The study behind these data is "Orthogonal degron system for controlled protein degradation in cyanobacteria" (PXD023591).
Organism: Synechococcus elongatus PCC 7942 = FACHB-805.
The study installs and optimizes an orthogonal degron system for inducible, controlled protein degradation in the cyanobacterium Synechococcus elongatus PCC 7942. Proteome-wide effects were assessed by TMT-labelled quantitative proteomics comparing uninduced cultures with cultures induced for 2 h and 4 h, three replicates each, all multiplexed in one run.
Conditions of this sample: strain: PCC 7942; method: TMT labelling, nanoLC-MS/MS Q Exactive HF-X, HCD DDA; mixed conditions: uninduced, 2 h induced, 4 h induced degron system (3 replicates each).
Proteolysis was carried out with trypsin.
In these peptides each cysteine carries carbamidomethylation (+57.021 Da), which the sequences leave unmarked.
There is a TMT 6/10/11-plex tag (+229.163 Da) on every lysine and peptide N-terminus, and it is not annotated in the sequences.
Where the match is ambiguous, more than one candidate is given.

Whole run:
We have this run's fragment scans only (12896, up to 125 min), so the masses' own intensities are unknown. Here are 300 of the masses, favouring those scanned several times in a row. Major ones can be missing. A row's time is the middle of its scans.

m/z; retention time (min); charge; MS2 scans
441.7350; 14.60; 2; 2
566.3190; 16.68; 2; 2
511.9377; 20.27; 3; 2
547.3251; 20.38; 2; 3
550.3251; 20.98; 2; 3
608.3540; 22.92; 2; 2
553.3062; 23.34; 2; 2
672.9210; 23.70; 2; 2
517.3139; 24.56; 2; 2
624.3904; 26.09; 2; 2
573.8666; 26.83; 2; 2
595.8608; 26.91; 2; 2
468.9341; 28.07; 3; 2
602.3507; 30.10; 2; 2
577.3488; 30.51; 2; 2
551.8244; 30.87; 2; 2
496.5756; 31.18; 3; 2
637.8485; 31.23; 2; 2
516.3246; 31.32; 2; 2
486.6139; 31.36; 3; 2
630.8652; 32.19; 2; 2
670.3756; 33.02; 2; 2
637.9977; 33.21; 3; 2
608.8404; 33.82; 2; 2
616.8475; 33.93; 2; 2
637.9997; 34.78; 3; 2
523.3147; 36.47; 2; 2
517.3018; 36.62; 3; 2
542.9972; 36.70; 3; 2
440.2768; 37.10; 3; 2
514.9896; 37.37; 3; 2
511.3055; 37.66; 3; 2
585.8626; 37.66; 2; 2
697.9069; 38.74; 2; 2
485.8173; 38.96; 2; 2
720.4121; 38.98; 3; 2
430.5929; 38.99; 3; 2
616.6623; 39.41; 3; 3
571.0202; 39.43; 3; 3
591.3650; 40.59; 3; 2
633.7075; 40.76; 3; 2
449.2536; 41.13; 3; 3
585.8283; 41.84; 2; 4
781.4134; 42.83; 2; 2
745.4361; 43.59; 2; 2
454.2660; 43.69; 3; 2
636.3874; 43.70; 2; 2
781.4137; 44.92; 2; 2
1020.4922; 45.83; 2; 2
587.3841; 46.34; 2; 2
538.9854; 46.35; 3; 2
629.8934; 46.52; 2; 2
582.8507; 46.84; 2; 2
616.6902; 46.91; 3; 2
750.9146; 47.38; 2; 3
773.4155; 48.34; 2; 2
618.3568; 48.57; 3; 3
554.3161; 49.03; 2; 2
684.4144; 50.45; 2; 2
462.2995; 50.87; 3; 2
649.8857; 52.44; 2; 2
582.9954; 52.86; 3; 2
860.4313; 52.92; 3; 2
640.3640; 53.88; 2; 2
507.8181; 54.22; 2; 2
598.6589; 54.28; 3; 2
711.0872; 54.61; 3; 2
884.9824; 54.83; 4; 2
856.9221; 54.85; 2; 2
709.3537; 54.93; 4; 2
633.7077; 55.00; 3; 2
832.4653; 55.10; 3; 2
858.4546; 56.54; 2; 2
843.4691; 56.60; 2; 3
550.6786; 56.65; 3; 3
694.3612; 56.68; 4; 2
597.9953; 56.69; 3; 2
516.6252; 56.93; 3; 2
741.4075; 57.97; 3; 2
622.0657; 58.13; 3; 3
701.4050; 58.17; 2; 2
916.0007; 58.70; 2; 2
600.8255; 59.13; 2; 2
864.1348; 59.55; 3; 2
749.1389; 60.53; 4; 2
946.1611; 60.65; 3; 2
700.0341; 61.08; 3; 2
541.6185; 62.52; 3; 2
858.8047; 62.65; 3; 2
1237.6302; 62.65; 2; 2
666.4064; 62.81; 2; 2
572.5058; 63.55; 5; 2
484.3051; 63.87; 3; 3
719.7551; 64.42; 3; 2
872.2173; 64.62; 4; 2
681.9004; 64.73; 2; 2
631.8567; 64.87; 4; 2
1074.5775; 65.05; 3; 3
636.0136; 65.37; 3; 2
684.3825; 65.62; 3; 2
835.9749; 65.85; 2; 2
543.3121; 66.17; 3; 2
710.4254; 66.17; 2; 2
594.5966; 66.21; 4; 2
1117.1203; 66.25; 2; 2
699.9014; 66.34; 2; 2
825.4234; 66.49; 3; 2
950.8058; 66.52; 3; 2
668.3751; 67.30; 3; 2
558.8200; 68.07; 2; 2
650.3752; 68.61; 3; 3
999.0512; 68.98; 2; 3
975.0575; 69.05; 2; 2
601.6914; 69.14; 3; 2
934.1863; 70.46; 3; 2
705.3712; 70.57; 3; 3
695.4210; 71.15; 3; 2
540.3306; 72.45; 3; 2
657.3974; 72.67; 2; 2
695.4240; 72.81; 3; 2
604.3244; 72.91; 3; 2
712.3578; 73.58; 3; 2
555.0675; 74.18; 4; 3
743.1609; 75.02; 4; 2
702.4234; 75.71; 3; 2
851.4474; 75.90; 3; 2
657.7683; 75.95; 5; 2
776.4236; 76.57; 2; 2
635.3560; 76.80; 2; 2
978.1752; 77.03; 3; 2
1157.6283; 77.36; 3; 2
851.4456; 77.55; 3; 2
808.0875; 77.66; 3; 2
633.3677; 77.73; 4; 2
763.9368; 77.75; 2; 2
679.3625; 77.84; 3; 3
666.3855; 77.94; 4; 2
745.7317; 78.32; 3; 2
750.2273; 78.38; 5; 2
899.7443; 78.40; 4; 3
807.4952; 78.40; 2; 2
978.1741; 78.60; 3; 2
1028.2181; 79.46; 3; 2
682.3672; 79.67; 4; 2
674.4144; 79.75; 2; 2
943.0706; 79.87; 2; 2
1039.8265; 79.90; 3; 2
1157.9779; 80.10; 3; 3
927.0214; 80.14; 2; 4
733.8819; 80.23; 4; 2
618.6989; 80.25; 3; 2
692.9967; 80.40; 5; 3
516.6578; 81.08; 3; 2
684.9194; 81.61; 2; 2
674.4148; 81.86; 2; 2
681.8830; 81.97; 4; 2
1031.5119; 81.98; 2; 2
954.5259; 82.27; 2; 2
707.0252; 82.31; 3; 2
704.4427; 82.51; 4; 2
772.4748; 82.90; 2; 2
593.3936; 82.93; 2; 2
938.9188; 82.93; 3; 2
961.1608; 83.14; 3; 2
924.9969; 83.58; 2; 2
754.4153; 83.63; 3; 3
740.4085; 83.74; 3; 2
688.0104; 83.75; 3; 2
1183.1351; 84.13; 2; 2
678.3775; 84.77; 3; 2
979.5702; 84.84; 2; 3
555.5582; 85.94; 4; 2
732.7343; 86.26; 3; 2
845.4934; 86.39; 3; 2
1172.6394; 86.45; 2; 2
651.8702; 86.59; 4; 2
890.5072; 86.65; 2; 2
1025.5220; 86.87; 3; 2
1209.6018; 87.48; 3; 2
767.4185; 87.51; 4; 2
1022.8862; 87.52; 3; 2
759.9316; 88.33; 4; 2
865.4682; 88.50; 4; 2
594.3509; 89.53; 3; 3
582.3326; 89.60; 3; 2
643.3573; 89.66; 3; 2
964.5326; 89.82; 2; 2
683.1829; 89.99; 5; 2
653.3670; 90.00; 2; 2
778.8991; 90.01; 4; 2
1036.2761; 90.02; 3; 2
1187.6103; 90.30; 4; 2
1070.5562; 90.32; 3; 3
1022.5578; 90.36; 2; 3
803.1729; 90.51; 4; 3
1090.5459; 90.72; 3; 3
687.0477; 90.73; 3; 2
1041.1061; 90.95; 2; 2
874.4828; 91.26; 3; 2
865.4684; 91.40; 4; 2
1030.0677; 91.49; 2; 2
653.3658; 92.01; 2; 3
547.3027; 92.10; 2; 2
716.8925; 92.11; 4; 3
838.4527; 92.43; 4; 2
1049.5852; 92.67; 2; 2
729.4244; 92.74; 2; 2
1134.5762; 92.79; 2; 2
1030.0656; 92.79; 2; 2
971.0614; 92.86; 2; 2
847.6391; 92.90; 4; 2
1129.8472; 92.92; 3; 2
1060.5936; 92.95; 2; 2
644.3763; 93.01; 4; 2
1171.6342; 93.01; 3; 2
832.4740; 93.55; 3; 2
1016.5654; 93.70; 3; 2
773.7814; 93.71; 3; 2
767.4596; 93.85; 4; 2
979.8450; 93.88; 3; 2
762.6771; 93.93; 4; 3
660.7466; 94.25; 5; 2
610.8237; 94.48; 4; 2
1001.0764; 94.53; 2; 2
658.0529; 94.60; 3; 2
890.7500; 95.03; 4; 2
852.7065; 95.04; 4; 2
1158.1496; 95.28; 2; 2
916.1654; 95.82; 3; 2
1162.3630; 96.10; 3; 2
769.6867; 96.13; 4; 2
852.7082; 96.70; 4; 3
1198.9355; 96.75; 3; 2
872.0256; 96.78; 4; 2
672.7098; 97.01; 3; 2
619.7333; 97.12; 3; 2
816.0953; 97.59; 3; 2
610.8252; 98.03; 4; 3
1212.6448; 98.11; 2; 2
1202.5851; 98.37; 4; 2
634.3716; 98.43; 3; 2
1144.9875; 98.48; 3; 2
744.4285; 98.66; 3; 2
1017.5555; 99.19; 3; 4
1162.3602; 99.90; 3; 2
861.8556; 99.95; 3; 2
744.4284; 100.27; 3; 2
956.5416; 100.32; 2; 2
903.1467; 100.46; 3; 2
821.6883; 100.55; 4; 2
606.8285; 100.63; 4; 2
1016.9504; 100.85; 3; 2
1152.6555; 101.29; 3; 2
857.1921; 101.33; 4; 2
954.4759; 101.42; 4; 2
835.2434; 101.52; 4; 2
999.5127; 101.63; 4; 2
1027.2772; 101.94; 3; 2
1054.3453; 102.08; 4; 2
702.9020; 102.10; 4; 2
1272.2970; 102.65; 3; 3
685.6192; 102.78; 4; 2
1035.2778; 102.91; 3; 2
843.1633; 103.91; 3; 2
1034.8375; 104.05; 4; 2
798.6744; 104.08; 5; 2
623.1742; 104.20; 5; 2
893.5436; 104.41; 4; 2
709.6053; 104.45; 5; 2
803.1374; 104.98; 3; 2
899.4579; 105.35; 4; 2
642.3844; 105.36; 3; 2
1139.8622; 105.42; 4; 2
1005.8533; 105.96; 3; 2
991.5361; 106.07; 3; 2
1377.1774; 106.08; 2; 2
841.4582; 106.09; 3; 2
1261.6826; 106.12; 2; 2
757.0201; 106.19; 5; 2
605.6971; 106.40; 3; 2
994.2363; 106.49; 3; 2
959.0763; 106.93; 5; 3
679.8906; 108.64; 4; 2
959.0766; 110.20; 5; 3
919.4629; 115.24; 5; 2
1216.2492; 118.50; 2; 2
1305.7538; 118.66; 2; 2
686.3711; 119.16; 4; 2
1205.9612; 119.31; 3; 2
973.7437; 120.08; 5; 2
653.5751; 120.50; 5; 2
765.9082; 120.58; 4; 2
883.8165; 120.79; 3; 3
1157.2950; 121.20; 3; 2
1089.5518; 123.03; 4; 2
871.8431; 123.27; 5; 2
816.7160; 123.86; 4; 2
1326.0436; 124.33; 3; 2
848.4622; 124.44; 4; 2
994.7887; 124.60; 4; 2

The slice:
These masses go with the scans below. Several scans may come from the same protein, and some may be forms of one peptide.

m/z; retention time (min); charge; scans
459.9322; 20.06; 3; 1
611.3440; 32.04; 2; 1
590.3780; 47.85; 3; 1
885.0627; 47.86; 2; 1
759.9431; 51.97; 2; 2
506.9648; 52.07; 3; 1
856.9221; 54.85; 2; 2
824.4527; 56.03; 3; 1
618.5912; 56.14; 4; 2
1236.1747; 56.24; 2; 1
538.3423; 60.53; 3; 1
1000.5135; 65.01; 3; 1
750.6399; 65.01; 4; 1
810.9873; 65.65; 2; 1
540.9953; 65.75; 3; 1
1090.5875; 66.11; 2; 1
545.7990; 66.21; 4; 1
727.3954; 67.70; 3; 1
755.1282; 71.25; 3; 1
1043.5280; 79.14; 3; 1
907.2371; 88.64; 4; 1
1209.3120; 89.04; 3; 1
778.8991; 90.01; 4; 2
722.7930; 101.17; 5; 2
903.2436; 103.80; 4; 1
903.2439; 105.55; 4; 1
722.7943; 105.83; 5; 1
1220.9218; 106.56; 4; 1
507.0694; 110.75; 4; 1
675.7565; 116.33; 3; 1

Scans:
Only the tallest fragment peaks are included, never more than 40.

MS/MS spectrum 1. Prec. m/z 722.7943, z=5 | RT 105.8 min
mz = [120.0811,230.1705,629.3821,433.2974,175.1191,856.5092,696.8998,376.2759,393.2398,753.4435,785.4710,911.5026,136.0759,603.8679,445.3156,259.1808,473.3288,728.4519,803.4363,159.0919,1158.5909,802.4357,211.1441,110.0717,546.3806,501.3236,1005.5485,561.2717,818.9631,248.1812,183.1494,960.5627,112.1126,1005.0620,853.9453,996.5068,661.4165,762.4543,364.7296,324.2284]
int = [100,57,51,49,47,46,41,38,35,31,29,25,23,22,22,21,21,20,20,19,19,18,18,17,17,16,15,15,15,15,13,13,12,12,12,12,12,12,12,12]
Proposed peptide: SIAQVGAISAGNDFEVGQMIADAMDKVGK
Assignment confidence: very likely
Marked peaks: 120.0811 -> imm. F; 230.1705 -> tag ion; 376.2759 -> y1; 433.2974 -> y2; 445.3156 -> y4++; 473.3288 -> a3; 501.3236 -> b3; 603.8679 -> y7++; 629.3821 -> b4; 696.8998 -> y9++; 728.4519 -> b5; 753.4435 -> y10++; 785.4710 -> b6; 818.9631 -> y11++; 856.5092 -> b7; 911.5026 -> y13++

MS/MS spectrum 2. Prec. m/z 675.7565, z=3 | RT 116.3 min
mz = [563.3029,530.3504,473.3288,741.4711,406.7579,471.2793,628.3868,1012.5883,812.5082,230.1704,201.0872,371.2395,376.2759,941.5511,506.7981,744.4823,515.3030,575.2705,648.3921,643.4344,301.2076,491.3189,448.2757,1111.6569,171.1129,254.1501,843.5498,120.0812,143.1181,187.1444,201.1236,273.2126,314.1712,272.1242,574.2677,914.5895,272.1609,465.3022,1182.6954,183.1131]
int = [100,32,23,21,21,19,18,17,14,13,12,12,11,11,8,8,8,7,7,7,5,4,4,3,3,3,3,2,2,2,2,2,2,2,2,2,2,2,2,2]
Proposed peptide: GIDILAEAVAVTLGPK
Assignment confidence: very likely
Marked peaks: 143.1181 -> internal AV-CO; 171.1129 -> internal AV; 183.1131 -> internal VT-H2O; 201.0872 -> internal AE; 201.1236 -> internal VT; 230.1704 -> tag ion; 254.1501 -> internal AVT-H2O; 272.1242 -> internal AEA; 272.1609 -> internal AVT; 314.1712 -> internal LAE; 376.2759 -> y1; 473.3288 -> y2; 515.3030 -> b3; 530.3504 -> y3; 628.3868 -> b4; 643.4344 -> y4; 741.4711 -> b5; 744.4823 -> y5; 812.5082 -> b6; 843.5498 -> y6; 914.5895 -> y7; 941.5511 -> b7; 1012.5883 -> b8; 1111.6569 -> b9; 1182.6954 -> b10

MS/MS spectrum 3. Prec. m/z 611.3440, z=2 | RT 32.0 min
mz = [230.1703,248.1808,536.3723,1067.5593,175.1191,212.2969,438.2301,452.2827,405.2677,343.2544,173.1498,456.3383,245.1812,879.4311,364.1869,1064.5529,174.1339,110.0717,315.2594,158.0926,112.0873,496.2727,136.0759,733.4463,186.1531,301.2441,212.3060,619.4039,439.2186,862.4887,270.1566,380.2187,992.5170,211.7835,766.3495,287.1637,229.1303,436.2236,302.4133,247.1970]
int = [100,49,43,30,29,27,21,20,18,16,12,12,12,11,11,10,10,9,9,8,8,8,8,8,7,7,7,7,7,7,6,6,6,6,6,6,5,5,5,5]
Proposed peptide: IIYNENAR
Assignment confidence: near certain
Marked peaks: 112.0873 -> imm. R-NH3; 136.0759 -> imm. Y; 158.0926 -> y1-NH3; 175.1191 -> y1; 229.1303 -> y2-NH3; 230.1703 -> tag ion; 315.2594 -> a1; 343.2544 -> b1; 456.3383 -> b2; 619.4039 -> b3; 733.4463 -> b4; 766.3495 -> y6; 862.4887 -> b5; 879.4311 -> y7

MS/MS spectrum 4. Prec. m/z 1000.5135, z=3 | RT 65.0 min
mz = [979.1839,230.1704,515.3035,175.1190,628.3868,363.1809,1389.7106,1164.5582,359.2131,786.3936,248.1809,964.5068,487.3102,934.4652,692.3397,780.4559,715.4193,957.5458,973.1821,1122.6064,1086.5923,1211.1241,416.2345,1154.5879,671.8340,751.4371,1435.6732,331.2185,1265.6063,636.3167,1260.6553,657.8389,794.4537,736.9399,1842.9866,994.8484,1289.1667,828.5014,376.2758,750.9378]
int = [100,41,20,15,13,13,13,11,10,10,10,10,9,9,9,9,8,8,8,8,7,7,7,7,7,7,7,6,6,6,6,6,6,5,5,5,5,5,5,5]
Proposed peptide: EGVISLEEGKSM[+15.9949]TTELEVTEGMR
Assignment confidence: near certain
Marked peaks: 175.1190 -> y1; 230.1704 -> tag ion; 331.2185 -> a1; 359.2131 -> b1; 363.1809 -> y3; 416.2345 -> b2; 487.3102 -> a3; 515.3035 -> b3; 628.3868 -> b4; 692.3397 -> y6; 715.4193 -> b5; 750.9378 -> b10++; 751.4371 -> b10++ 13C; 794.4537 -> b11++; 828.5014 -> b6; 934.4652 -> y8; 957.5458 -> b7; 979.1839 -> precursor-CH4SO+++; 994.8484 -> precursor-NH3+++; 1086.5923 -> b8; 1164.5582 -> y10; 1265.6063 -> y11; 1435.6732 -> y13-CH4SO

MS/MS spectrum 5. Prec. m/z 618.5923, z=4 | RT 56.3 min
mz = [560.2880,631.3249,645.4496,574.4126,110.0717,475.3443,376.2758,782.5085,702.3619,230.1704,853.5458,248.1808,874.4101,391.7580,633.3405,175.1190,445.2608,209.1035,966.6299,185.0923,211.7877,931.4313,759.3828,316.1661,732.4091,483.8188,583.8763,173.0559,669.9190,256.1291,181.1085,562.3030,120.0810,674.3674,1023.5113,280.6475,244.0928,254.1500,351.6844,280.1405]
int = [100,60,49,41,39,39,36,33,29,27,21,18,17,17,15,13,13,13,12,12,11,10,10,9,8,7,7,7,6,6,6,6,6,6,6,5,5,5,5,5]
Proposed peptide: TNDAAGDGTTTATVLAHAVVK
Assignment confidence: near certain
Marked peaks: 110.0717 -> imm. H; 173.0559 -> internal GD; 181.1085 -> internal AH-CO; 209.1035 -> internal AH; 230.1704 -> tag ion; 244.0928 -> internal AGD; 280.1405 -> internal AHA; 376.2758 -> y1; 391.7580 -> y5++; 445.2608 -> b2; 475.3443 -> y2; 483.8188 -> y7++; 560.2880 -> b3; 574.4126 -> y3; 583.8763 -> y9++; 631.3249 -> b4; 645.4496 -> y4; 669.9190 -> y11++; 674.3674 -> a5; 702.3619 -> b5; 759.3828 -> b6; 782.5085 -> y5; 853.5458 -> y6; 874.4101 -> b7; 931.4313 -> b8; 966.6299 -> y7

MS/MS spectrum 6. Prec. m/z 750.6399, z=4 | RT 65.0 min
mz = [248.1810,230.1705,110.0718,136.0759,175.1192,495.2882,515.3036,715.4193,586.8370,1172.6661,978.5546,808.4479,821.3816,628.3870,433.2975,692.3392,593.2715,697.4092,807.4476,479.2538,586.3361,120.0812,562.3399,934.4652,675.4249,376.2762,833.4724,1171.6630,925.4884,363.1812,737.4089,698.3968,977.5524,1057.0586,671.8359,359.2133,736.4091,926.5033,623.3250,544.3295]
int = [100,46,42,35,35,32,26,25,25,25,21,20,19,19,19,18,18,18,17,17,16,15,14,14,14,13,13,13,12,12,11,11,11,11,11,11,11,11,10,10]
The same neutral mass as scan 4, in a different charge state and at about the same time. Shared peaks include that scan's b1, b3, b4, b5, y1, y3, y6 and y8.
Proposed peptide: EGVISLEEGKSM[+15.9949]TTELEVTEGMR
Assignment confidence: very likely
Marked peaks: 175.1192 -> y1; 230.1705 -> tag ion; 359.2133 -> b1; 363.1812 -> y3; 515.3036 -> b3; 544.3295 -> internal EGK; 593.2715 -> y5; 628.3870 -> b4; 692.3392 -> y6; 697.4092 -> b5-H2O; 715.4193 -> b5; 821.3816 -> y7; 934.4652 -> y8

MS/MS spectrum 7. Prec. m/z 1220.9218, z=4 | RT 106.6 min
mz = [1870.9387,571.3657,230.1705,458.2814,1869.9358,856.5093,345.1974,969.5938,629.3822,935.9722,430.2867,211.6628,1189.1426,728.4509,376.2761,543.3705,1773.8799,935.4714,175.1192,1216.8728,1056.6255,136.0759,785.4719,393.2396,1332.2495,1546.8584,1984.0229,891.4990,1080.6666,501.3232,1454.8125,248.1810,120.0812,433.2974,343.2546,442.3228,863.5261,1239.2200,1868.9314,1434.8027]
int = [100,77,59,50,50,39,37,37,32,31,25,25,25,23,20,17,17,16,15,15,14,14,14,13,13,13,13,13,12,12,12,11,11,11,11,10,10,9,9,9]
Against scan 1, the neutral mass is about 1270.72 Da heavier. Recurring here: scan 1's b3, b4, b5, b6, b7, y1 and y2. Shifted by that mass, divided by the ion's charge: scan 1's y4++ to 1080.6666 (y14++ here), y7++ to 1239.2200 (y17++ here), y9++ to 1332.2495 (y19++ here), y13++ to 1546.8584 (y23++ here).
Proposed peptide: SIAQVGAISAGNDFEVGQMIADAMDKVGKEGVISLEEGK
Assignment confidence: very likely
Marked peaks: 120.0812 -> imm. F; 230.1705 -> tag ion; 376.2761 -> y1; 430.2867 -> b2; 433.2974 -> y2; 501.3232 -> b3; 629.3822 -> b4; 728.4509 -> b5; 785.4719 -> b6; 856.5093 -> b7; 891.4990 -> y6; 969.5938 -> b8; 1056.6255 -> b9; 1080.6666 -> y14++; 1239.2200 -> y17++; 1332.2495 -> y19++; 1546.8584 -> y23++

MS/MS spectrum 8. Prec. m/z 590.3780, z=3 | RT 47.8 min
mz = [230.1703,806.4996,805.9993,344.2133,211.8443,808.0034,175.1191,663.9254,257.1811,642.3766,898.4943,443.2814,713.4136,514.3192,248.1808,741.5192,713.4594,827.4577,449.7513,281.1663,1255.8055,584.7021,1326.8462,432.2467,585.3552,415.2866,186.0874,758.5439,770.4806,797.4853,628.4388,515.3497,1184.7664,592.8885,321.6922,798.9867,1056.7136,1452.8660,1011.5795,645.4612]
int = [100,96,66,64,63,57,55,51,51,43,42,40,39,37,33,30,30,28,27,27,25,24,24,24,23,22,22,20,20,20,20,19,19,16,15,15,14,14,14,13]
Proposed peptide: NVAAGANAILLKR
Assignment confidence: near certain
Marked peaks: 175.1191 -> y1; 186.0874 -> internal AN; 230.1703 -> tag ion; 344.2133 -> b1; 415.2866 -> a2; 443.2814 -> b2; 514.3192 -> b3; 515.3497 -> y2-NH3; 584.7021 -> precursor-NH3+++; 585.3552 -> b4; 592.8885 -> y9++; 628.4388 -> y3-NH3; 642.3766 -> b5; 645.4612 -> y3; 663.9254 -> y11++; 713.4136 -> b6; 713.4594 -> y12++; 741.5192 -> y4-NH3; 758.5439 -> y4; 827.4577 -> b7; 898.4943 -> b8; 1011.5795 -> b9; 1056.7136 -> y7; 1184.7664 -> y9; 1255.8055 -> y10; 1326.8462 -> y11

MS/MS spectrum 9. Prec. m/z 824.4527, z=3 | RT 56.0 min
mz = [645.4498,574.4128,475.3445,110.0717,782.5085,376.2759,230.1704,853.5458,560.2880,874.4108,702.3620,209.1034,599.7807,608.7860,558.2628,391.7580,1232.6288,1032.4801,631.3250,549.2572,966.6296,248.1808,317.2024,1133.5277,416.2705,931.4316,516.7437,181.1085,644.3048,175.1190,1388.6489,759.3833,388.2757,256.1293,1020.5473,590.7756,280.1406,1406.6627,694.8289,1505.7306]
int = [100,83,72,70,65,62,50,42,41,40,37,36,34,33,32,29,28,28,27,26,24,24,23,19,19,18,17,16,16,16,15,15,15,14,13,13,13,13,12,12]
Same neutral mass as scan 5, at another charge and at about the same time. Recurring here: scan 5's y1, y2, y3, y4, y5, y5++, y6 and y7.
Proposed peptide: TNDAAGDGTTTATVLAHAVVK
Assignment confidence: near certain
Marked peaks: 110.0717 -> imm. H; 181.1085 -> internal AH-CO; 209.1034 -> internal AH; 230.1704 -> tag ion; 280.1406 -> internal AHA; 376.2759 -> y1; 391.7580 -> y5++; 475.3445 -> y2; 560.2880 -> b3; 574.4128 -> y3; 631.3250 -> b4; 645.4498 -> y4; 702.3620 -> b5; 759.3833 -> b6; 782.5085 -> y5; 853.5458 -> y6; 874.4108 -> b7; 931.4316 -> b8; 966.6296 -> y7; 1032.4801 -> b9; 1133.5277 -> b10; 1388.6489 -> b13-H2O; 1406.6627 -> b13; 1505.7306 -> b14

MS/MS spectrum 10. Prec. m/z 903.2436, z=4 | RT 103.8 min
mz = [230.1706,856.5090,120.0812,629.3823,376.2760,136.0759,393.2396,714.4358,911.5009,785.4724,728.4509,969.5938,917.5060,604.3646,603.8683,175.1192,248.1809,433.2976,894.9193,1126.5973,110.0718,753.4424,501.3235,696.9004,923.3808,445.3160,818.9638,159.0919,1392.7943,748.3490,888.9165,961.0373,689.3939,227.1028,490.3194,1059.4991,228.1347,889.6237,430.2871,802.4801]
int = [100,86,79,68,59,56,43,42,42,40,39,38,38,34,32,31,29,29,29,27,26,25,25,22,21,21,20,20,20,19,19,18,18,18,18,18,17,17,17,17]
Same neutral mass as scan 1, in a different charge state, but 2 min earlier. Shared peaks include that scan's y1, y2, y4++, y7++, y9++, y10++, y11++ and y13++.
Proposed peptide: SIAQVGAISAGNDFEVGQMIADAMDKVGK
Assignment confidence: very likely
Marked peaks: 120.0812 -> imm. F; 228.1347 -> internal QV; 230.1706 -> tag ion; 376.2760 -> y1; 430.2871 -> b2; 433.2976 -> y2; 445.3160 -> y4++; 501.3235 -> b3; 603.8683 -> y7++; 604.3646 -> y7++ 13C; 629.3823 -> b4; 696.9004 -> y9++; 728.4509 -> b5; 753.4424 -> y10++; 785.4724 -> b6; 818.9638 -> y11++; 856.5090 -> b7; 889.6237 -> y4; 911.5009 -> y13++; 961.0373 -> y14++; 969.5938 -> b8; 1392.7943 -> y9

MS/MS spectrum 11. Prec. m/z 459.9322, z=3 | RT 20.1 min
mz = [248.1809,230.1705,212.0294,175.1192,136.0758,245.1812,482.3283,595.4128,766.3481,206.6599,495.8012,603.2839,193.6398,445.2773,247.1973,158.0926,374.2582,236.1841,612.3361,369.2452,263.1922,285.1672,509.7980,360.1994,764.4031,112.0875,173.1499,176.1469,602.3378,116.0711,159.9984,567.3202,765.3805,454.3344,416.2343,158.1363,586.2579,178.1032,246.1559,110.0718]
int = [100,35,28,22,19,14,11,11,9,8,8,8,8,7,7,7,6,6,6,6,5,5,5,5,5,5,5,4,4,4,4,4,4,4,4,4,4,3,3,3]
Proposed peptide: RIIYNENAR
Assignment confidence: near certain
Marked peaks: 112.0875 -> imm. R-NH3; 136.0758 -> imm. Y; 158.0926 -> y1-NH3; 175.1192 -> y1; 193.6398 -> b1++; 230.1705 -> tag ion; 246.1559 -> y2; 360.1994 -> y3; 445.2773 -> b5++; 482.3283 -> b2-NH3; 509.7980 -> b6++; 586.2579 -> y5-NH3; 595.4128 -> b3-NH3; 602.3378 -> b8++; 603.2839 -> y5; 766.3481 -> y6

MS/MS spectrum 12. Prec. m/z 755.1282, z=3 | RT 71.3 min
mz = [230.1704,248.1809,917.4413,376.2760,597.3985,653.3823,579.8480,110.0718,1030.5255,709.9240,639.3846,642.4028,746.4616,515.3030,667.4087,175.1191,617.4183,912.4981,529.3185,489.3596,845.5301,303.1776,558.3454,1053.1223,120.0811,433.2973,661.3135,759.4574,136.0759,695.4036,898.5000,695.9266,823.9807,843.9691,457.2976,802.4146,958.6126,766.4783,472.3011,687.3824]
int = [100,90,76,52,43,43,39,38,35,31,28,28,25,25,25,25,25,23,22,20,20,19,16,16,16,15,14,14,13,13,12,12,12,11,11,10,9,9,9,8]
Proposed peptide: GIDKATNFLVEQIK
Assignment confidence: near certain
Marked peaks: 120.0811 -> imm. F; 230.1704 -> tag ion; 376.2760 -> y1; 472.3011 -> b5++; 489.3596 -> y2; 515.3030 -> b3; 579.8480 -> b7++; 617.4183 -> y3; 653.3823 -> b8++; 709.9240 -> b9++; 746.4616 -> y4; 759.4574 -> b10++; 823.9807 -> b11++; 845.5301 -> y5; 958.6126 -> y6

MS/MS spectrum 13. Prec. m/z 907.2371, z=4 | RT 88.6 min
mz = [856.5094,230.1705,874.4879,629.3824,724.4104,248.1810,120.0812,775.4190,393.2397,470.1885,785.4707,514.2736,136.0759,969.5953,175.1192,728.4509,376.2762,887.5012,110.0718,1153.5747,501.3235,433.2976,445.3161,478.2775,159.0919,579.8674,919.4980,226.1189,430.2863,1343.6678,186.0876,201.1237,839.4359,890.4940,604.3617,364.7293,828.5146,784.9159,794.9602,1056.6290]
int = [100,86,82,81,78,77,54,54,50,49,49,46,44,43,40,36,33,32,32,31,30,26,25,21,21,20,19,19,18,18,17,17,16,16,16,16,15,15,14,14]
Proposed peptide: SIAQVGAISAGNDFEVGQMIADAM[+15.9949]DKVGK
Assignment confidence: toss-up
Close rivals: SIAQVGAISAGNDFEVGQM[+15.9949]IADAMDKVGK, toss-up
Positional isomers that this scan does not fully resolve.
Marked peaks (first sequence): 120.0812 -> imm. F; 230.1705 -> tag ion; 376.2762 -> y1; 430.2863 -> b2; 433.2976 -> y2; 445.3161 -> y4++; 501.3235 -> b3; 629.3824 -> b4; 728.4509 -> b5; 785.4707 -> b6; 828.5146 -> a7; 856.5094 -> b7; 887.5012 -> y13-CH4SO++; 919.4980 -> y13++; 969.5953 -> b8; 1056.6290 -> b9
Likely interfering peptide: YIGPDVPQEDLIWQDPIPAGNR [z=3] - 175.1192 -> y1; 514.2736 -> y5; 724.4104 -> y7; 775.4190 -> b5; 839.4359 -> y8; 874.4879 -> b6; 1153.5747 -> y10; 1343.6678 -> b10

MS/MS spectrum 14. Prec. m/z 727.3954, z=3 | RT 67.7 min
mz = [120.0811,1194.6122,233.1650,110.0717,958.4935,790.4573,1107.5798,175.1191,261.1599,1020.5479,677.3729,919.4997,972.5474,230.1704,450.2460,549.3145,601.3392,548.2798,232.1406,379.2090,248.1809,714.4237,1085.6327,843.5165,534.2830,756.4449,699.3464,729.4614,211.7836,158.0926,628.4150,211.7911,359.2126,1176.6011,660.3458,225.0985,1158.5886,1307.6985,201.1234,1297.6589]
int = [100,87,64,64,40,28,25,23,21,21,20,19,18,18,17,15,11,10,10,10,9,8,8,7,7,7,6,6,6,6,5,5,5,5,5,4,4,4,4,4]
Proposed peptide: EIELEDHIENTGVALIR
Assignment confidence: near certain
Marked peaks: 110.0717 -> imm. H; 158.0926 -> y1-NH3; 175.1191 -> y1; 230.1704 -> tag ion; 359.2126 -> b1; 548.2798 -> b7++; 601.3392 -> b3; 628.4150 -> y6; 714.4237 -> b4; 729.4614 -> y7; 958.4935 -> b6; 972.5474 -> y9; 1085.6327 -> y10

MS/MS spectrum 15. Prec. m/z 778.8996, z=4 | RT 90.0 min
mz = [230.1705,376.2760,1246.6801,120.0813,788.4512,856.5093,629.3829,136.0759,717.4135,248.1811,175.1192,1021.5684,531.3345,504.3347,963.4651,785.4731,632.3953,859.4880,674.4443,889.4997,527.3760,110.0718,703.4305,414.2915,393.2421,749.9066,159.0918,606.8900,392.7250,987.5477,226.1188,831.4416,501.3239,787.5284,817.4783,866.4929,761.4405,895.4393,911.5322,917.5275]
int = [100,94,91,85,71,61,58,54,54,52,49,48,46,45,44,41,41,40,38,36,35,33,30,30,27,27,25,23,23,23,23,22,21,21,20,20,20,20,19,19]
Relative to scan 1, this peptide measures about 497.37 Da lighter. Recurring here: that scan's b3, b4, b6, b7 and y1.
Proposed peptide: SIAQVGAISAGNDFEVGQMIADAM[+15.9949]DK
Assignment confidence: toss-up
Marked peaks: 120.0813 -> imm. F; 230.1705 -> tag ion; 376.2760 -> y1; 501.3239 -> b3; 629.3829 -> b4; 785.4731 -> b6; 831.4416 -> y6-CH4SO; 856.5093 -> b7; 895.4393 -> y6
Likely interfering peptide: LAIFIDGNNMFYAQQK [z=3] - 414.2915 -> b2; 504.3347 -> y2; 527.3760 -> b3; 632.3953 -> y3; 674.4443 -> b4; 703.4305 -> y4; 787.5284 -> b5; 866.4929 -> y5

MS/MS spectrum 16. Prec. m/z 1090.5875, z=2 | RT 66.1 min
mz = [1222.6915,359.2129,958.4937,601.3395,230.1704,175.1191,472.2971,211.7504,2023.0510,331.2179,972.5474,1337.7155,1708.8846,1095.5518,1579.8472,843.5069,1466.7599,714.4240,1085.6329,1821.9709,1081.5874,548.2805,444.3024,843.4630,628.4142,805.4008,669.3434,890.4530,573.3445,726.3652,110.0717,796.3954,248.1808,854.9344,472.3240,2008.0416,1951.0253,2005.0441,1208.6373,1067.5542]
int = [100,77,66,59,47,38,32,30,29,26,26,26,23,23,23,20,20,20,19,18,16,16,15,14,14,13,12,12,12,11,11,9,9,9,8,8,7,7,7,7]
Same neutral mass as scan 14, in a different charge state, but 2 min earlier. The peaks in common include that scan's b1, b3, b4, b6, y1, y6, y9 and y10.
Proposed peptide: EIELEDHIENTGVALIR
Assignment confidence: near certain
Marked peaks: 110.0717 -> imm. H; 175.1191 -> y1; 230.1704 -> tag ion; 331.2179 -> a1; 359.2129 -> b1; 444.3024 -> a2; 472.2971 -> b2; 472.3240 -> y4; 573.3445 -> a3; 601.3395 -> b3; 628.4142 -> y6; 669.3434 -> b9++; 714.4240 -> b4; 726.3652 -> b10++; 796.3954 -> b12-H2O++; 805.4008 -> b12++; 843.4630 -> b5; 843.5069 -> y8; 854.9344 -> b13++; 890.4530 -> b14++; 958.4937 -> b6; 972.5474 -> y9; 1067.5542 -> a7; 1081.5874 -> precursor-H2O++; 1085.6329 -> y10; 1095.5518 -> b7; 1208.6373 -> b8; 1222.6915 -> y11; 1337.7155 -> y12; 1466.7599 -> y13; 1579.8472 -> y14; 1821.9709 -> y16

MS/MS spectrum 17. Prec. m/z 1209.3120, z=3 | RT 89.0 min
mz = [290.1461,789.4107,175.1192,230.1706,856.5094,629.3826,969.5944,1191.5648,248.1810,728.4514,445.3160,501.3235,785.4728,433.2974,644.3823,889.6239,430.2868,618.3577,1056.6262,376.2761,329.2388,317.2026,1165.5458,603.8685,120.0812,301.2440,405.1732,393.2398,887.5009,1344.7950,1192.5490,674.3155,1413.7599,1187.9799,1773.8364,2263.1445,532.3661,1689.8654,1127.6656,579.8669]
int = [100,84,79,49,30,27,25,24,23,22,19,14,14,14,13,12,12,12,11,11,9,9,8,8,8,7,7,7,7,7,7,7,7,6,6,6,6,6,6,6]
Against scan 10, the neutral mass is about 15.97 Da heavier. Shared peaks include scan 10's b6, b7, b8, y1, y2, y4, y4++ and y7++.
Proposed peptide: SIAQVGAISAGNDFEVGQM[+15.9949]IADAMDKVGK
Assignment confidence: very likely
Close rivals: SIAQVGAISAGNDFEVGQMIADAM[+15.9949]DKVGK, long shot
Positional isomers that this scan does not fully resolve.
Marked peaks (first sequence): 120.0812 -> imm. F; 230.1706 -> tag ion; 317.2026 -> b1; 376.2761 -> y1; 430.2868 -> b2; 433.2974 -> y2; 445.3160 -> y4++; 501.3235 -> b3; 532.3661 -> y3; 603.8685 -> y7++; 629.3826 -> b4; 728.4514 -> b5; 785.4728 -> b6; 856.5094 -> b7; 889.6239 -> y4; 969.5944 -> b8; 1056.6262 -> b9; 1127.6656 -> b10; 1187.9799 -> precursor-CH4SO+++; 1413.7599 -> b13; 1689.8654 -> b15

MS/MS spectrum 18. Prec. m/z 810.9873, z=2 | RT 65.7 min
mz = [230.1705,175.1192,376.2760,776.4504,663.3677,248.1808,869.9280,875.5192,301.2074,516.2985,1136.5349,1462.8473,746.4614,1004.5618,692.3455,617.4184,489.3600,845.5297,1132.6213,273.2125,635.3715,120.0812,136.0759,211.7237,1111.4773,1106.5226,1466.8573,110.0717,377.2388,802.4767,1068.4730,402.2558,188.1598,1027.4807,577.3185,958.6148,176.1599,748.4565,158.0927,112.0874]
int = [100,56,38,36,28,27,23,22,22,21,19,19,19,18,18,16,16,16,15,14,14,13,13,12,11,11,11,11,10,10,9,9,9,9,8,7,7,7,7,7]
Compared with scan 12, this peptide measures about 642.40 Da lighter. Shared peaks include that scan's y1, y2, y3, y4, y5 and y6.
Proposed peptide: ATNFLVEQIK
Assignment confidence: near certain
Marked peaks: 120.0812 -> imm. F; 230.1705 -> tag ion; 273.2125 -> a1; 301.2074 -> b1; 376.2760 -> y1; 402.2558 -> b2; 489.3600 -> y2; 516.2985 -> b3; 617.4184 -> y3; 635.3715 -> a4; 663.3677 -> b4; 746.4614 -> y4; 748.4565 -> a5; 776.4504 -> b5; 802.4767 -> precursor-NH3++; 845.5297 -> y5; 875.5192 -> b6; 958.6148 -> y6; 1004.5618 -> b7; 1132.6213 -> b8

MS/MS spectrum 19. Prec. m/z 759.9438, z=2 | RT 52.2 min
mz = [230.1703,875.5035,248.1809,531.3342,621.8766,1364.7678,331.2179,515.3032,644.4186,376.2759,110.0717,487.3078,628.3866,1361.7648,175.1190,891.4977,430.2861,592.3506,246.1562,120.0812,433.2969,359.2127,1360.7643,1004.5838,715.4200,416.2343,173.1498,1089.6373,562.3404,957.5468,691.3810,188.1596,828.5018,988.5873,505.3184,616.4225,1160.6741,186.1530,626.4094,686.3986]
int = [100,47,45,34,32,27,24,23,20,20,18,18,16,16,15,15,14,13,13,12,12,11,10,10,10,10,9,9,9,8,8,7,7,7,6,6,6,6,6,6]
Relative to scan 7, the neutral mass is about 3361.79 Da lighter. The peaks in common include that scan's y1, y2 and y6.
Proposed peptide: EGVISLEEGK
Assignment confidence: near certain
Marked peaks: 230.1703 -> tag ion; 331.2179 -> a1; 359.2127 -> b1; 376.2759 -> y1; 416.2343 -> b2; 433.2969 -> y2; 487.3078 -> a3; 515.3032 -> b3; 562.3404 -> y3; 628.3866 -> b4; 691.3810 -> y4; 715.4200 -> b5; 828.5018 -> b6; 891.4977 -> y6; 957.5468 -> b7; 1004.5838 -> y7; 1160.6741 -> y9

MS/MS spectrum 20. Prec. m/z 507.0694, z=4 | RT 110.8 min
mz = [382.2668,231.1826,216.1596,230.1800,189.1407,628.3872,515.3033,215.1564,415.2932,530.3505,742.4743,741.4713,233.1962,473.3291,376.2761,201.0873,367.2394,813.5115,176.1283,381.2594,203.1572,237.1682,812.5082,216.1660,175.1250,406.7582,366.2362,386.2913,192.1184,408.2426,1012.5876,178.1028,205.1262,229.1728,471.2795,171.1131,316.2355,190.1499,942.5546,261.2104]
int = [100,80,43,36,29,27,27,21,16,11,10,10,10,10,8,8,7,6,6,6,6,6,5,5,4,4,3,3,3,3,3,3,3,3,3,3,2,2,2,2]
Same neutral mass as scan 2, in a different charge state, but 6 min earlier. Recurring here: scan 2's b3, b4, b5, b6, b8, y1, y2 and y3.
Proposed peptide: GIDILAEAVAVTLGPK
Assignment confidence: very likely
Marked peaks: 237.1682 -> y2++; 376.2761 -> y1; 382.2668 -> b2-H2O; 473.3291 -> y2; 515.3033 -> b3; 530.3505 -> y3; 628.3872 -> b4; 741.4713 -> b5; 812.5082 -> b6; 1012.5876 -> b8

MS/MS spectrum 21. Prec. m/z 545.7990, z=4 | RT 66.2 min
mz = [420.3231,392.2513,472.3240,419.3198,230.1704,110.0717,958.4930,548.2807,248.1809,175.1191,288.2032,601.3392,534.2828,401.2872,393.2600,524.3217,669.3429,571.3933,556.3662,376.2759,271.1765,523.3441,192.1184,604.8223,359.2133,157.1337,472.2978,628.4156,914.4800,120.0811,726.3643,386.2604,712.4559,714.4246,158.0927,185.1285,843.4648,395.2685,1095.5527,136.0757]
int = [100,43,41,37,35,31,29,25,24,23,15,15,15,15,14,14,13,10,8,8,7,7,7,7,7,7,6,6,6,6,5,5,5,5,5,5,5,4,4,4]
The same neutral mass as scan 14, in a different charge state. The peaks in common include that scan's b1, b3, b4, b6, b7++, y1 and y6.
Proposed peptide: EIELEDHIENTGVALIR
Assignment confidence: near certain
Marked peaks: 110.0717 -> imm. H; 157.1337 -> internal AL-CO; 158.0927 -> y1-NH3; 175.1191 -> y1; 185.1285 -> internal AL; 230.1704 -> tag ion; 271.1765 -> y2-NH3; 288.2032 -> y2; 359.2133 -> b1; 401.2872 -> y3; 472.2978 -> b2; 472.3240 -> y4; 548.2807 -> b7++; 571.3933 -> y5; 601.3392 -> b3; 604.8223 -> b8++; 628.4156 -> y6; 669.3429 -> b9++; 714.4246 -> b4; 726.3643 -> b10++; 843.4648 -> b5; 958.4930 -> b6; 1095.5527 -> b7

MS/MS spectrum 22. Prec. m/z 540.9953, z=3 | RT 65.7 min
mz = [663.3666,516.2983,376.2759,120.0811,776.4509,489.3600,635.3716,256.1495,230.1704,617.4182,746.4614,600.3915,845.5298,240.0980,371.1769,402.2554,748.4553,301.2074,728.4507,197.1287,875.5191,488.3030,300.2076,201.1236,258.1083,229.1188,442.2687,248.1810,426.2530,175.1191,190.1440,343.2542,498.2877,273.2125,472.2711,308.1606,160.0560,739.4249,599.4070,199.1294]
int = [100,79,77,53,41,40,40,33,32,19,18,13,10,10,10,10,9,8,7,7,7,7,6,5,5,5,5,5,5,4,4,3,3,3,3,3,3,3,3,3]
The same neutral mass as scan 18, in a different charge state and at about the same time. Shared peaks include that scan's b4, b5, b6, y1, y2, y3, y4 and y5.
Proposed peptide: ATNFLVEQIK
Assignment confidence: near certain
Marked peaks: 120.0811 -> imm. F; 201.1236 -> internal VE-CO; 229.1188 -> internal VE; 230.1704 -> tag ion; 240.0980 -> internal EQ-H2O; 258.1083 -> internal EQ; 273.2125 -> a1; 301.2074 -> b1; 376.2759 -> y1; 402.2554 -> b2; 488.3030 -> a3; 489.3600 -> y2; 498.2877 -> b3-H2O; 516.2983 -> b3; 599.4070 -> y3-H2O; 600.3915 -> y3-NH3; 617.4182 -> y3; 635.3716 -> a4; 663.3666 -> b4; 728.4507 -> y4-H2O; 746.4614 -> y4; 748.4553 -> a5; 776.4509 -> b5; 845.5298 -> y5; 875.5191 -> b6

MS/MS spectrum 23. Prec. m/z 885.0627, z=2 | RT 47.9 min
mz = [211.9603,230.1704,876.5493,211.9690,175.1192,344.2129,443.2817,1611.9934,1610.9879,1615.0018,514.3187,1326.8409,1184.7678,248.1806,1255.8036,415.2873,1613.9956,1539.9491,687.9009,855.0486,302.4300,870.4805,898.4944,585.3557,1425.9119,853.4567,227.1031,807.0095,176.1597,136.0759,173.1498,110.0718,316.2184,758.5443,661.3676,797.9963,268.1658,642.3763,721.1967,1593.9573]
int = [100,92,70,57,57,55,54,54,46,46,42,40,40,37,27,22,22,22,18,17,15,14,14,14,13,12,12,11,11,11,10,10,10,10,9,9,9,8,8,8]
The same neutral mass as scan 8, at another charge and at about the same time. The peaks in common include that scan's b4, b5, b8, y1, y4, y9, y10 and y11.
Proposed peptide: NVAAGANAILLKR
Assignment confidence: near certain
Marked peaks: 175.1192 -> y1; 230.1704 -> tag ion; 316.2184 -> a1; 344.2129 -> b1; 415.2873 -> a2; 443.2817 -> b2; 514.3187 -> b3; 585.3557 -> b4; 642.3763 -> b5; 758.5443 -> y4; 876.5493 -> precursor-NH3++; 898.4944 -> b8; 1184.7678 -> y9; 1255.8036 -> y10; 1326.8409 -> y11; 1425.9119 -> y12

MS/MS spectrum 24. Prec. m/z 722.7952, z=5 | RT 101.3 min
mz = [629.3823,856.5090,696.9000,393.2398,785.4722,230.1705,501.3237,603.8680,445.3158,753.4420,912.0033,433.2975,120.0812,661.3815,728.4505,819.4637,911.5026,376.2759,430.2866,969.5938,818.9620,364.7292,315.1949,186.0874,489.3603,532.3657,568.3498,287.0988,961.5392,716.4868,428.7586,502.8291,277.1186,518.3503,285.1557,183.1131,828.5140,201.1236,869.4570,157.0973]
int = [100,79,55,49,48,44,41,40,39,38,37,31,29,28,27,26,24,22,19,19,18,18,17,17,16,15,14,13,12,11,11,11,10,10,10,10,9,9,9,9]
The same precursor as scan 1, but 4 min earlier. The peaks in common include scan 1's y1, y2, y4++, y7++, y9++, y10++, y11++ and y13++.
Proposed peptide: SIAQVGAISAGNDFEVGQMIADAMDKVGK
Assignment confidence: near certain
Marked peaks: 120.0812 -> imm. F; 157.0973 -> internal VG; 183.1131 -> internal IS-H2O; 186.0874 -> internal GQ; 201.1236 -> internal IS; 230.1705 -> tag ion; 277.1186 -> internal FE; 285.1557 -> internal QVG; 287.0988 -> internal GND; 376.2759 -> y1; 430.2866 -> b2; 433.2975 -> y2; 445.3158 -> y4++; 501.3237 -> b3; 502.8291 -> y5++; 532.3657 -> y3; 568.3498 -> y6++; 603.8680 -> y7++; 629.3823 -> b4; 661.3815 -> y8++; 696.9000 -> y9++; 728.4505 -> b5; 753.4420 -> y10++; 785.4722 -> b6; 818.9620 -> y11++; 819.4637 -> y11++ 13C; 828.5140 -> a7; 856.5090 -> b7; 911.5026 -> y13++; 912.0033 -> y13++ 13C; 969.5938 -> b8

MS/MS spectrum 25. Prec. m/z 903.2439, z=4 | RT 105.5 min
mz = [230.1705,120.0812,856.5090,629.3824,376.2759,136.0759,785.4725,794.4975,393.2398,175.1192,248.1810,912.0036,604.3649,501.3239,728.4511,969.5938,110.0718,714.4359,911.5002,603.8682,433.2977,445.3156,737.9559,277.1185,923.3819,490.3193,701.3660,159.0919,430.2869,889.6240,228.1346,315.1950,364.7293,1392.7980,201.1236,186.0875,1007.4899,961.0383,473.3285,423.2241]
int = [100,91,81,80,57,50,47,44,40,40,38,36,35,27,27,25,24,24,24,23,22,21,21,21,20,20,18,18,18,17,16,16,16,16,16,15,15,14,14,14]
The same precursor as scan 10, but 2 min later. Recurring here: scan 10's y1, y2, y4, y4++, y7++, y9, y13++ and y14++.
Proposed peptide: SIAQVGAISAGNDFEVGQMIADAMDKVGK
Assignment confidence: very likely
Marked peaks: 120.0812 -> imm. F; 186.0875 -> internal GQ; 201.1236 -> internal IS; 228.1346 -> internal QV; 230.1705 -> tag ion; 277.1185 -> internal FE; 376.2759 -> y1; 430.2869 -> b2; 433.2977 -> y2; 445.3156 -> y4++; 473.3285 -> a3; 501.3239 -> b3; 603.8682 -> y7++; 629.3824 -> b4; 728.4511 -> b5; 785.4725 -> b6; 856.5090 -> b7; 889.6240 -> y4; 911.5002 -> y13++; 912.0036 -> y13++ 13C; 961.0383 -> y14++; 969.5938 -> b8; 1392.7980 -> y9

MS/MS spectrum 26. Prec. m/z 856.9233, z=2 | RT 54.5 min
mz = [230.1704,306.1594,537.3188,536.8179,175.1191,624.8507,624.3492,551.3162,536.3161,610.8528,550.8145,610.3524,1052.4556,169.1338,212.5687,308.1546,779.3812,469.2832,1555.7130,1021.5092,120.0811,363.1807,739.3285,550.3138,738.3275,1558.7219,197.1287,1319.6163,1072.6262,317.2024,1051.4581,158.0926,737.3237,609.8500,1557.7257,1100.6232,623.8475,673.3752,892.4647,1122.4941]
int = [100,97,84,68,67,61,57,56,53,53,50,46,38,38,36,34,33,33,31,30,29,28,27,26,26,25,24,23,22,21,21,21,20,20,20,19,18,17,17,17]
Proposed peptide: SMTTELEVTEGMR
Assignment confidence: near certain
Marked peaks: 158.0926 -> y1-NH3; 175.1191 -> y1; 230.1704 -> tag ion; 306.1594 -> y2; 317.2024 -> b1; 363.1807 -> y3; 779.3812 -> b5; 892.4647 -> b6; 1021.5092 -> b7

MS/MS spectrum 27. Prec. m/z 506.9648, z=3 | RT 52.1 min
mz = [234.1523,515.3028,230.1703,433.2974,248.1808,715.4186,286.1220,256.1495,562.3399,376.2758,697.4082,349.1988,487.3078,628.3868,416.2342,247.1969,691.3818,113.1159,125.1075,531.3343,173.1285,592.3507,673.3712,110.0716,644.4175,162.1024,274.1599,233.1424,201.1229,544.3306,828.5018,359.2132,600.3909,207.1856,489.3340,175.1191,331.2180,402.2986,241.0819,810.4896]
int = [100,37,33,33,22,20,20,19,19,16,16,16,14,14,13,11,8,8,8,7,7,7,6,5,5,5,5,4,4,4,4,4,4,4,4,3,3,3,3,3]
Same neutral mass as scan 19, at another charge and at about the same time. Shared peaks include that scan's b3, b4, b5, b6, y1, y2, y3 and y4.
Proposed peptide: EGVISLEEGK
Assignment confidence: near certain
Marked peaks: 173.1285 -> internal IS-CO; 201.1229 -> internal IS; 230.1703 -> tag ion; 331.2180 -> a1; 359.2132 -> b1; 376.2758 -> y1; 416.2342 -> b2; 433.2974 -> y2; 487.3078 -> a3; 515.3028 -> b3; 544.3306 -> y3-H2O; 562.3399 -> y3; 600.3909 -> a4; 628.3868 -> b4; 673.3712 -> y4-H2O; 691.3818 -> y4; 697.4082 -> b5-H2O; 715.4186 -> b5; 810.4896 -> b6-H2O; 828.5018 -> b6

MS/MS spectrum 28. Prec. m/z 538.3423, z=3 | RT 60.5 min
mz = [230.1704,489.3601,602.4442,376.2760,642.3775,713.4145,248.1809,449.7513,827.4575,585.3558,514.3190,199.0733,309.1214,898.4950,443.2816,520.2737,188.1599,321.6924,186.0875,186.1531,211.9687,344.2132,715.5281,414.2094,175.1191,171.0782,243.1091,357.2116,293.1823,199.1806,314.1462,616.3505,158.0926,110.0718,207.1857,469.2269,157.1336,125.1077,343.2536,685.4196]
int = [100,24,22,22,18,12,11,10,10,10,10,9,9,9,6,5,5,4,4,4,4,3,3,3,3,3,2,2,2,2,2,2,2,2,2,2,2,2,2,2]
Against scan 23, the neutral mass is about 156.11 Da lighter. The peaks in common include that scan's b1, b2, b3, b4, b5 and b8. Shifted by that mass: that scan's y4 to 602.4442 (y3 here).
Proposed peptide: NVAAGANAILLK
Assignment confidence: near certain
Marked peaks: 158.0926 -> internal AN-CO; 186.0875 -> internal AN; 230.1704 -> tag ion; 243.1091 -> internal GAN; 314.1462 -> internal AGAN; 344.2132 -> b1; 376.2760 -> y1; 443.2816 -> b2; 489.3601 -> y2; 514.3190 -> b3; 585.3558 -> b4; 602.4442 -> y3; 642.3775 -> b5; 685.4196 -> a6; 713.4145 -> b6; 715.5281 -> y4; 827.4575 -> b7; 898.4950 -> b8

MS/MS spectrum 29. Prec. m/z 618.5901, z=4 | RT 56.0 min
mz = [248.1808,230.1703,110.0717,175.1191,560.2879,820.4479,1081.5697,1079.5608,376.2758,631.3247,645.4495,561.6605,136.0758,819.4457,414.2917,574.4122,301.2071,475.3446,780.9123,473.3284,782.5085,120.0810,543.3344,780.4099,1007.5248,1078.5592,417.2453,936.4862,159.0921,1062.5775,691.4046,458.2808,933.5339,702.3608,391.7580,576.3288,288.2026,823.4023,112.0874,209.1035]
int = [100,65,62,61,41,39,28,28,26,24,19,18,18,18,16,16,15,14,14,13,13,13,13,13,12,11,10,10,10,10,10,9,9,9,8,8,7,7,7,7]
The same neutral mass as scan 9, at another charge and at about the same time. Shared peaks include that scan's b4, b5, y1, y2, y3, y4, y5 and y5++.
Proposed peptide: TNDAAGDGTTTATVLAHAVVK
Assignment confidence: very likely
Marked peaks: 110.0717 -> imm. H; 230.1703 -> tag ion; 376.2758 -> y1; 391.7580 -> y5++; 475.3446 -> y2; 560.2879 -> b3; 574.4122 -> y3; 631.3247 -> b4; 645.4495 -> y4; 702.3608 -> b5; 782.5085 -> y5

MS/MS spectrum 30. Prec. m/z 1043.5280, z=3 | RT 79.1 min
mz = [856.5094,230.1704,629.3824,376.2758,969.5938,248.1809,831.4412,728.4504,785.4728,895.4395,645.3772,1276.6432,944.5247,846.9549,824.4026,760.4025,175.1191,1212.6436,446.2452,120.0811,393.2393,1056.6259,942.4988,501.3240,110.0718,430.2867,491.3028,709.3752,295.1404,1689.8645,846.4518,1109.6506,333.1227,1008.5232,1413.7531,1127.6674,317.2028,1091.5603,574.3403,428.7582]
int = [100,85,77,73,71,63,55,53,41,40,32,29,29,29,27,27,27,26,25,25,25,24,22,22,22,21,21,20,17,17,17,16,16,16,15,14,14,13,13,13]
Compared with scan 17, this peptide measures about 497.35 Da lighter. Shared peaks include that scan's b6, b7, b8, b9, b10, b13, b15 and y1.
Proposed peptide: SIAQVGAISAGNDFEVGQM[+15.9949]IADAM[+15.9949]DK
Assignment confidence: near certain
Marked peaks: 120.0811 -> imm. F; 230.1704 -> tag ion; 317.2028 -> b1; 333.1227 -> internal GQM[+15.9949]; 376.2758 -> y1; 430.2867 -> b2; 491.3028 -> y2; 501.3240 -> b3; 574.3403 -> y3-CH4SO; 629.3824 -> b4; 645.3772 -> y4-CH4SO; 709.3752 -> y4; 728.4504 -> b5; 760.4025 -> y5-CH4SO; 785.4728 -> b6; 824.4026 -> y5; 831.4412 -> y6-CH4SO; 856.5094 -> b7; 895.4395 -> y6; 944.5247 -> y7-CH4SO; 969.5938 -> b8; 1008.5232 -> y7; 1056.6259 -> b9; 1091.5603 -> y8-CH4SO; 1109.6506 -> b10-H2O; 1127.6674 -> b10; 1276.6432 -> y10-CH4SO; 1413.7531 -> b13; 1689.8645 -> b15

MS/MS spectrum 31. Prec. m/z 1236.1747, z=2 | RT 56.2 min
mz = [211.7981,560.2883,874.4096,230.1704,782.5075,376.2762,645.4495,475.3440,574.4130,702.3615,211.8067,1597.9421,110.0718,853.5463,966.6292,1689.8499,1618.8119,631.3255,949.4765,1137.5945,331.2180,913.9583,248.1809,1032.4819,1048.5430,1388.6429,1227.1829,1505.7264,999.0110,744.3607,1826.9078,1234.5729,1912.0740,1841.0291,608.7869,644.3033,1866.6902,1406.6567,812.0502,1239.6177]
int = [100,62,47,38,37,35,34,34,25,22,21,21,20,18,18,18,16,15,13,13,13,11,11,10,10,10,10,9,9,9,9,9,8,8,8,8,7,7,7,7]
Same neutral mass as scan 9, in a different charge state and at about the same time. Recurring here: that scan's b14, y1, y2, y3, y4, y5, y6 and y7.
Proposed peptide: TNDAAGDGTTTATVLAHAVVK
Assignment confidence: near certain
Marked peaks: 110.0718 -> imm. H; 230.1704 -> tag ion; 331.2180 -> b1; 376.2762 -> y1; 475.3440 -> y2; 560.2883 -> b3; 574.4130 -> y3; 631.3255 -> b4; 645.4495 -> y4; 702.3615 -> b5; 782.5075 -> y5; 853.5463 -> y6; 874.4096 -> b7; 913.9583 -> b17++; 949.4765 -> b18++; 966.6292 -> y7; 999.0110 -> b19++; 1032.4819 -> b9; 1048.5430 -> b20++; 1227.1829 -> precursor-H2O++; 1234.5729 -> b11; 1388.6429 -> b13-H2O; 1406.6567 -> b13; 1505.7264 -> b14; 1597.9421 -> y14; 1618.8119 -> b15; 1689.8499 -> b16; 1826.9078 -> b17; 1841.0291 -> y17; 1912.0740 -> y18

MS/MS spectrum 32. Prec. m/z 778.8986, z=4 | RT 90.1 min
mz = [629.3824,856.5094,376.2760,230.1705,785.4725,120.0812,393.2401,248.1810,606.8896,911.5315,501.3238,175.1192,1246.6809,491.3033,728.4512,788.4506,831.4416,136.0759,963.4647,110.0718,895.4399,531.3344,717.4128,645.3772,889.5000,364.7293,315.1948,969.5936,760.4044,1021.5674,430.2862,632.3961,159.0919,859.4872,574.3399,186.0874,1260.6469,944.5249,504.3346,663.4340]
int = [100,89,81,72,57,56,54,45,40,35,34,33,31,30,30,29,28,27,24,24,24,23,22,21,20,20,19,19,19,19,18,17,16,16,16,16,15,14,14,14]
Against scan 30, this peptide measures about 16.00 Da lighter. Shared peaks include that scan's b4, b5, b6, b7, b8, y1, y2 and y6.
Proposed peptide: SIAQVGAISAGNDFEVGQMIADAM[+15.9949]DK
Assignment confidence: very likely
Marked peaks: 120.0812 -> imm. F; 186.0874 -> internal GQ; 230.1705 -> tag ion; 376.2760 -> y1; 430.2862 -> b2; 491.3033 -> y2; 501.3238 -> b3; 574.3399 -> y3-CH4SO; 629.3824 -> b4; 645.3772 -> y4-CH4SO; 728.4512 -> b5; 760.4044 -> y5-CH4SO; 785.4725 -> b6; 831.4416 -> y6-CH4SO; 856.5094 -> b7; 895.4399 -> y6; 944.5249 -> y7-CH4SO; 969.5936 -> b8; 1260.6469 -> y10-CH4SO

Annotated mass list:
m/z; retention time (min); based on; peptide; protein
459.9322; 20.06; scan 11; RIIYNENAR; groEL
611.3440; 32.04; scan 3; IIYNENAR; groEL
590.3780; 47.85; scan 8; NVAAGANAILLKR; groEL
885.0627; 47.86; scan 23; NVAAGANAILLKR; groEL
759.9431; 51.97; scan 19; EGVISLEEGK; groEL
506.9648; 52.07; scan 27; EGVISLEEGK; groEL
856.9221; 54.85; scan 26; SMTTELEVTEGMR; groEL
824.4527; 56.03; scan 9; TNDAAGDGTTTATVLAHAVVK; groEL
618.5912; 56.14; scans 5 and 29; TNDAAGDGTTTATVLAHAVVK; groEL
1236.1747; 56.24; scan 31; TNDAAGDGTTTATVLAHAVVK; groEL
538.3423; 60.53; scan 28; NVAAGANAILLK; groEL
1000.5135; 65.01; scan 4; EGVISLEEGKSM[+15.9949]TTELEVTEGMR; groEL
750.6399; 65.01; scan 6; EGVISLEEGKSM[+15.9949]TTELEVTEGMR; groEL
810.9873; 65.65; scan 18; ATNFLVEQIK; groEL
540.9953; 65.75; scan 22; ATNFLVEQIK; groEL
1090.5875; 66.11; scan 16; EIELEDHIENTGVALIR; groEL
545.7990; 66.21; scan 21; EIELEDHIENTGVALIR; groEL
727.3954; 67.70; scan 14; EIELEDHIENTGVALIR; groEL
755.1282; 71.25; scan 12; GIDKATNFLVEQIK; groEL
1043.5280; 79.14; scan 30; SIAQVGAISAGNDFEVGQM[+15.9949]IADAM[+15.9949]DK; groEL
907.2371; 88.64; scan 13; SIAQVGAISAGNDFEVGQMIADAM[+15.9949]DKVGK (site uncertain); groEL
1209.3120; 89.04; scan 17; SIAQVGAISAGNDFEVGQM[+15.9949]IADAMDKVGK (site uncertain); groEL
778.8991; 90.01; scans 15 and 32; SIAQVGAISAGNDFEVGQMIADAM[+15.9949]DK; groEL
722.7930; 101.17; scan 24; SIAQVGAISAGNDFEVGQMIADAMDKVGK; groEL
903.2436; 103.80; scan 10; SIAQVGAISAGNDFEVGQMIADAMDKVGK; groEL
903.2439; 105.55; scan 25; SIAQVGAISAGNDFEVGQMIADAMDKVGK; groEL
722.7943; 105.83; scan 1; SIAQVGAISAGNDFEVGQMIADAMDKVGK; groEL
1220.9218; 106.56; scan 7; SIAQVGAISAGNDFEVGQMIADAMDKVGKEGVISLEEGK; groEL
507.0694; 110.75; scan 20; GIDILAEAVAVTLGPK; groEL
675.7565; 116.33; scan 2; GIDILAEAVAVTLGPK; groEL

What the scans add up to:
- Scans 1, 2, 3, 4, 5, 6, 7, 8, 9, 10, 11, 12, 13, 14, 16, 17, 18, 19, 20, 21, 22, 23, 24, 25, 26, 27, 28, 29, 30, 31 and 32: 15 peptides of Chaperonin GroEL (groEL, P22879). These scans cover residues 4-12, 18-33, 58-74, 80-100, 105-131 and 142-193 of its 544 residues. Scan 15 may belong here too.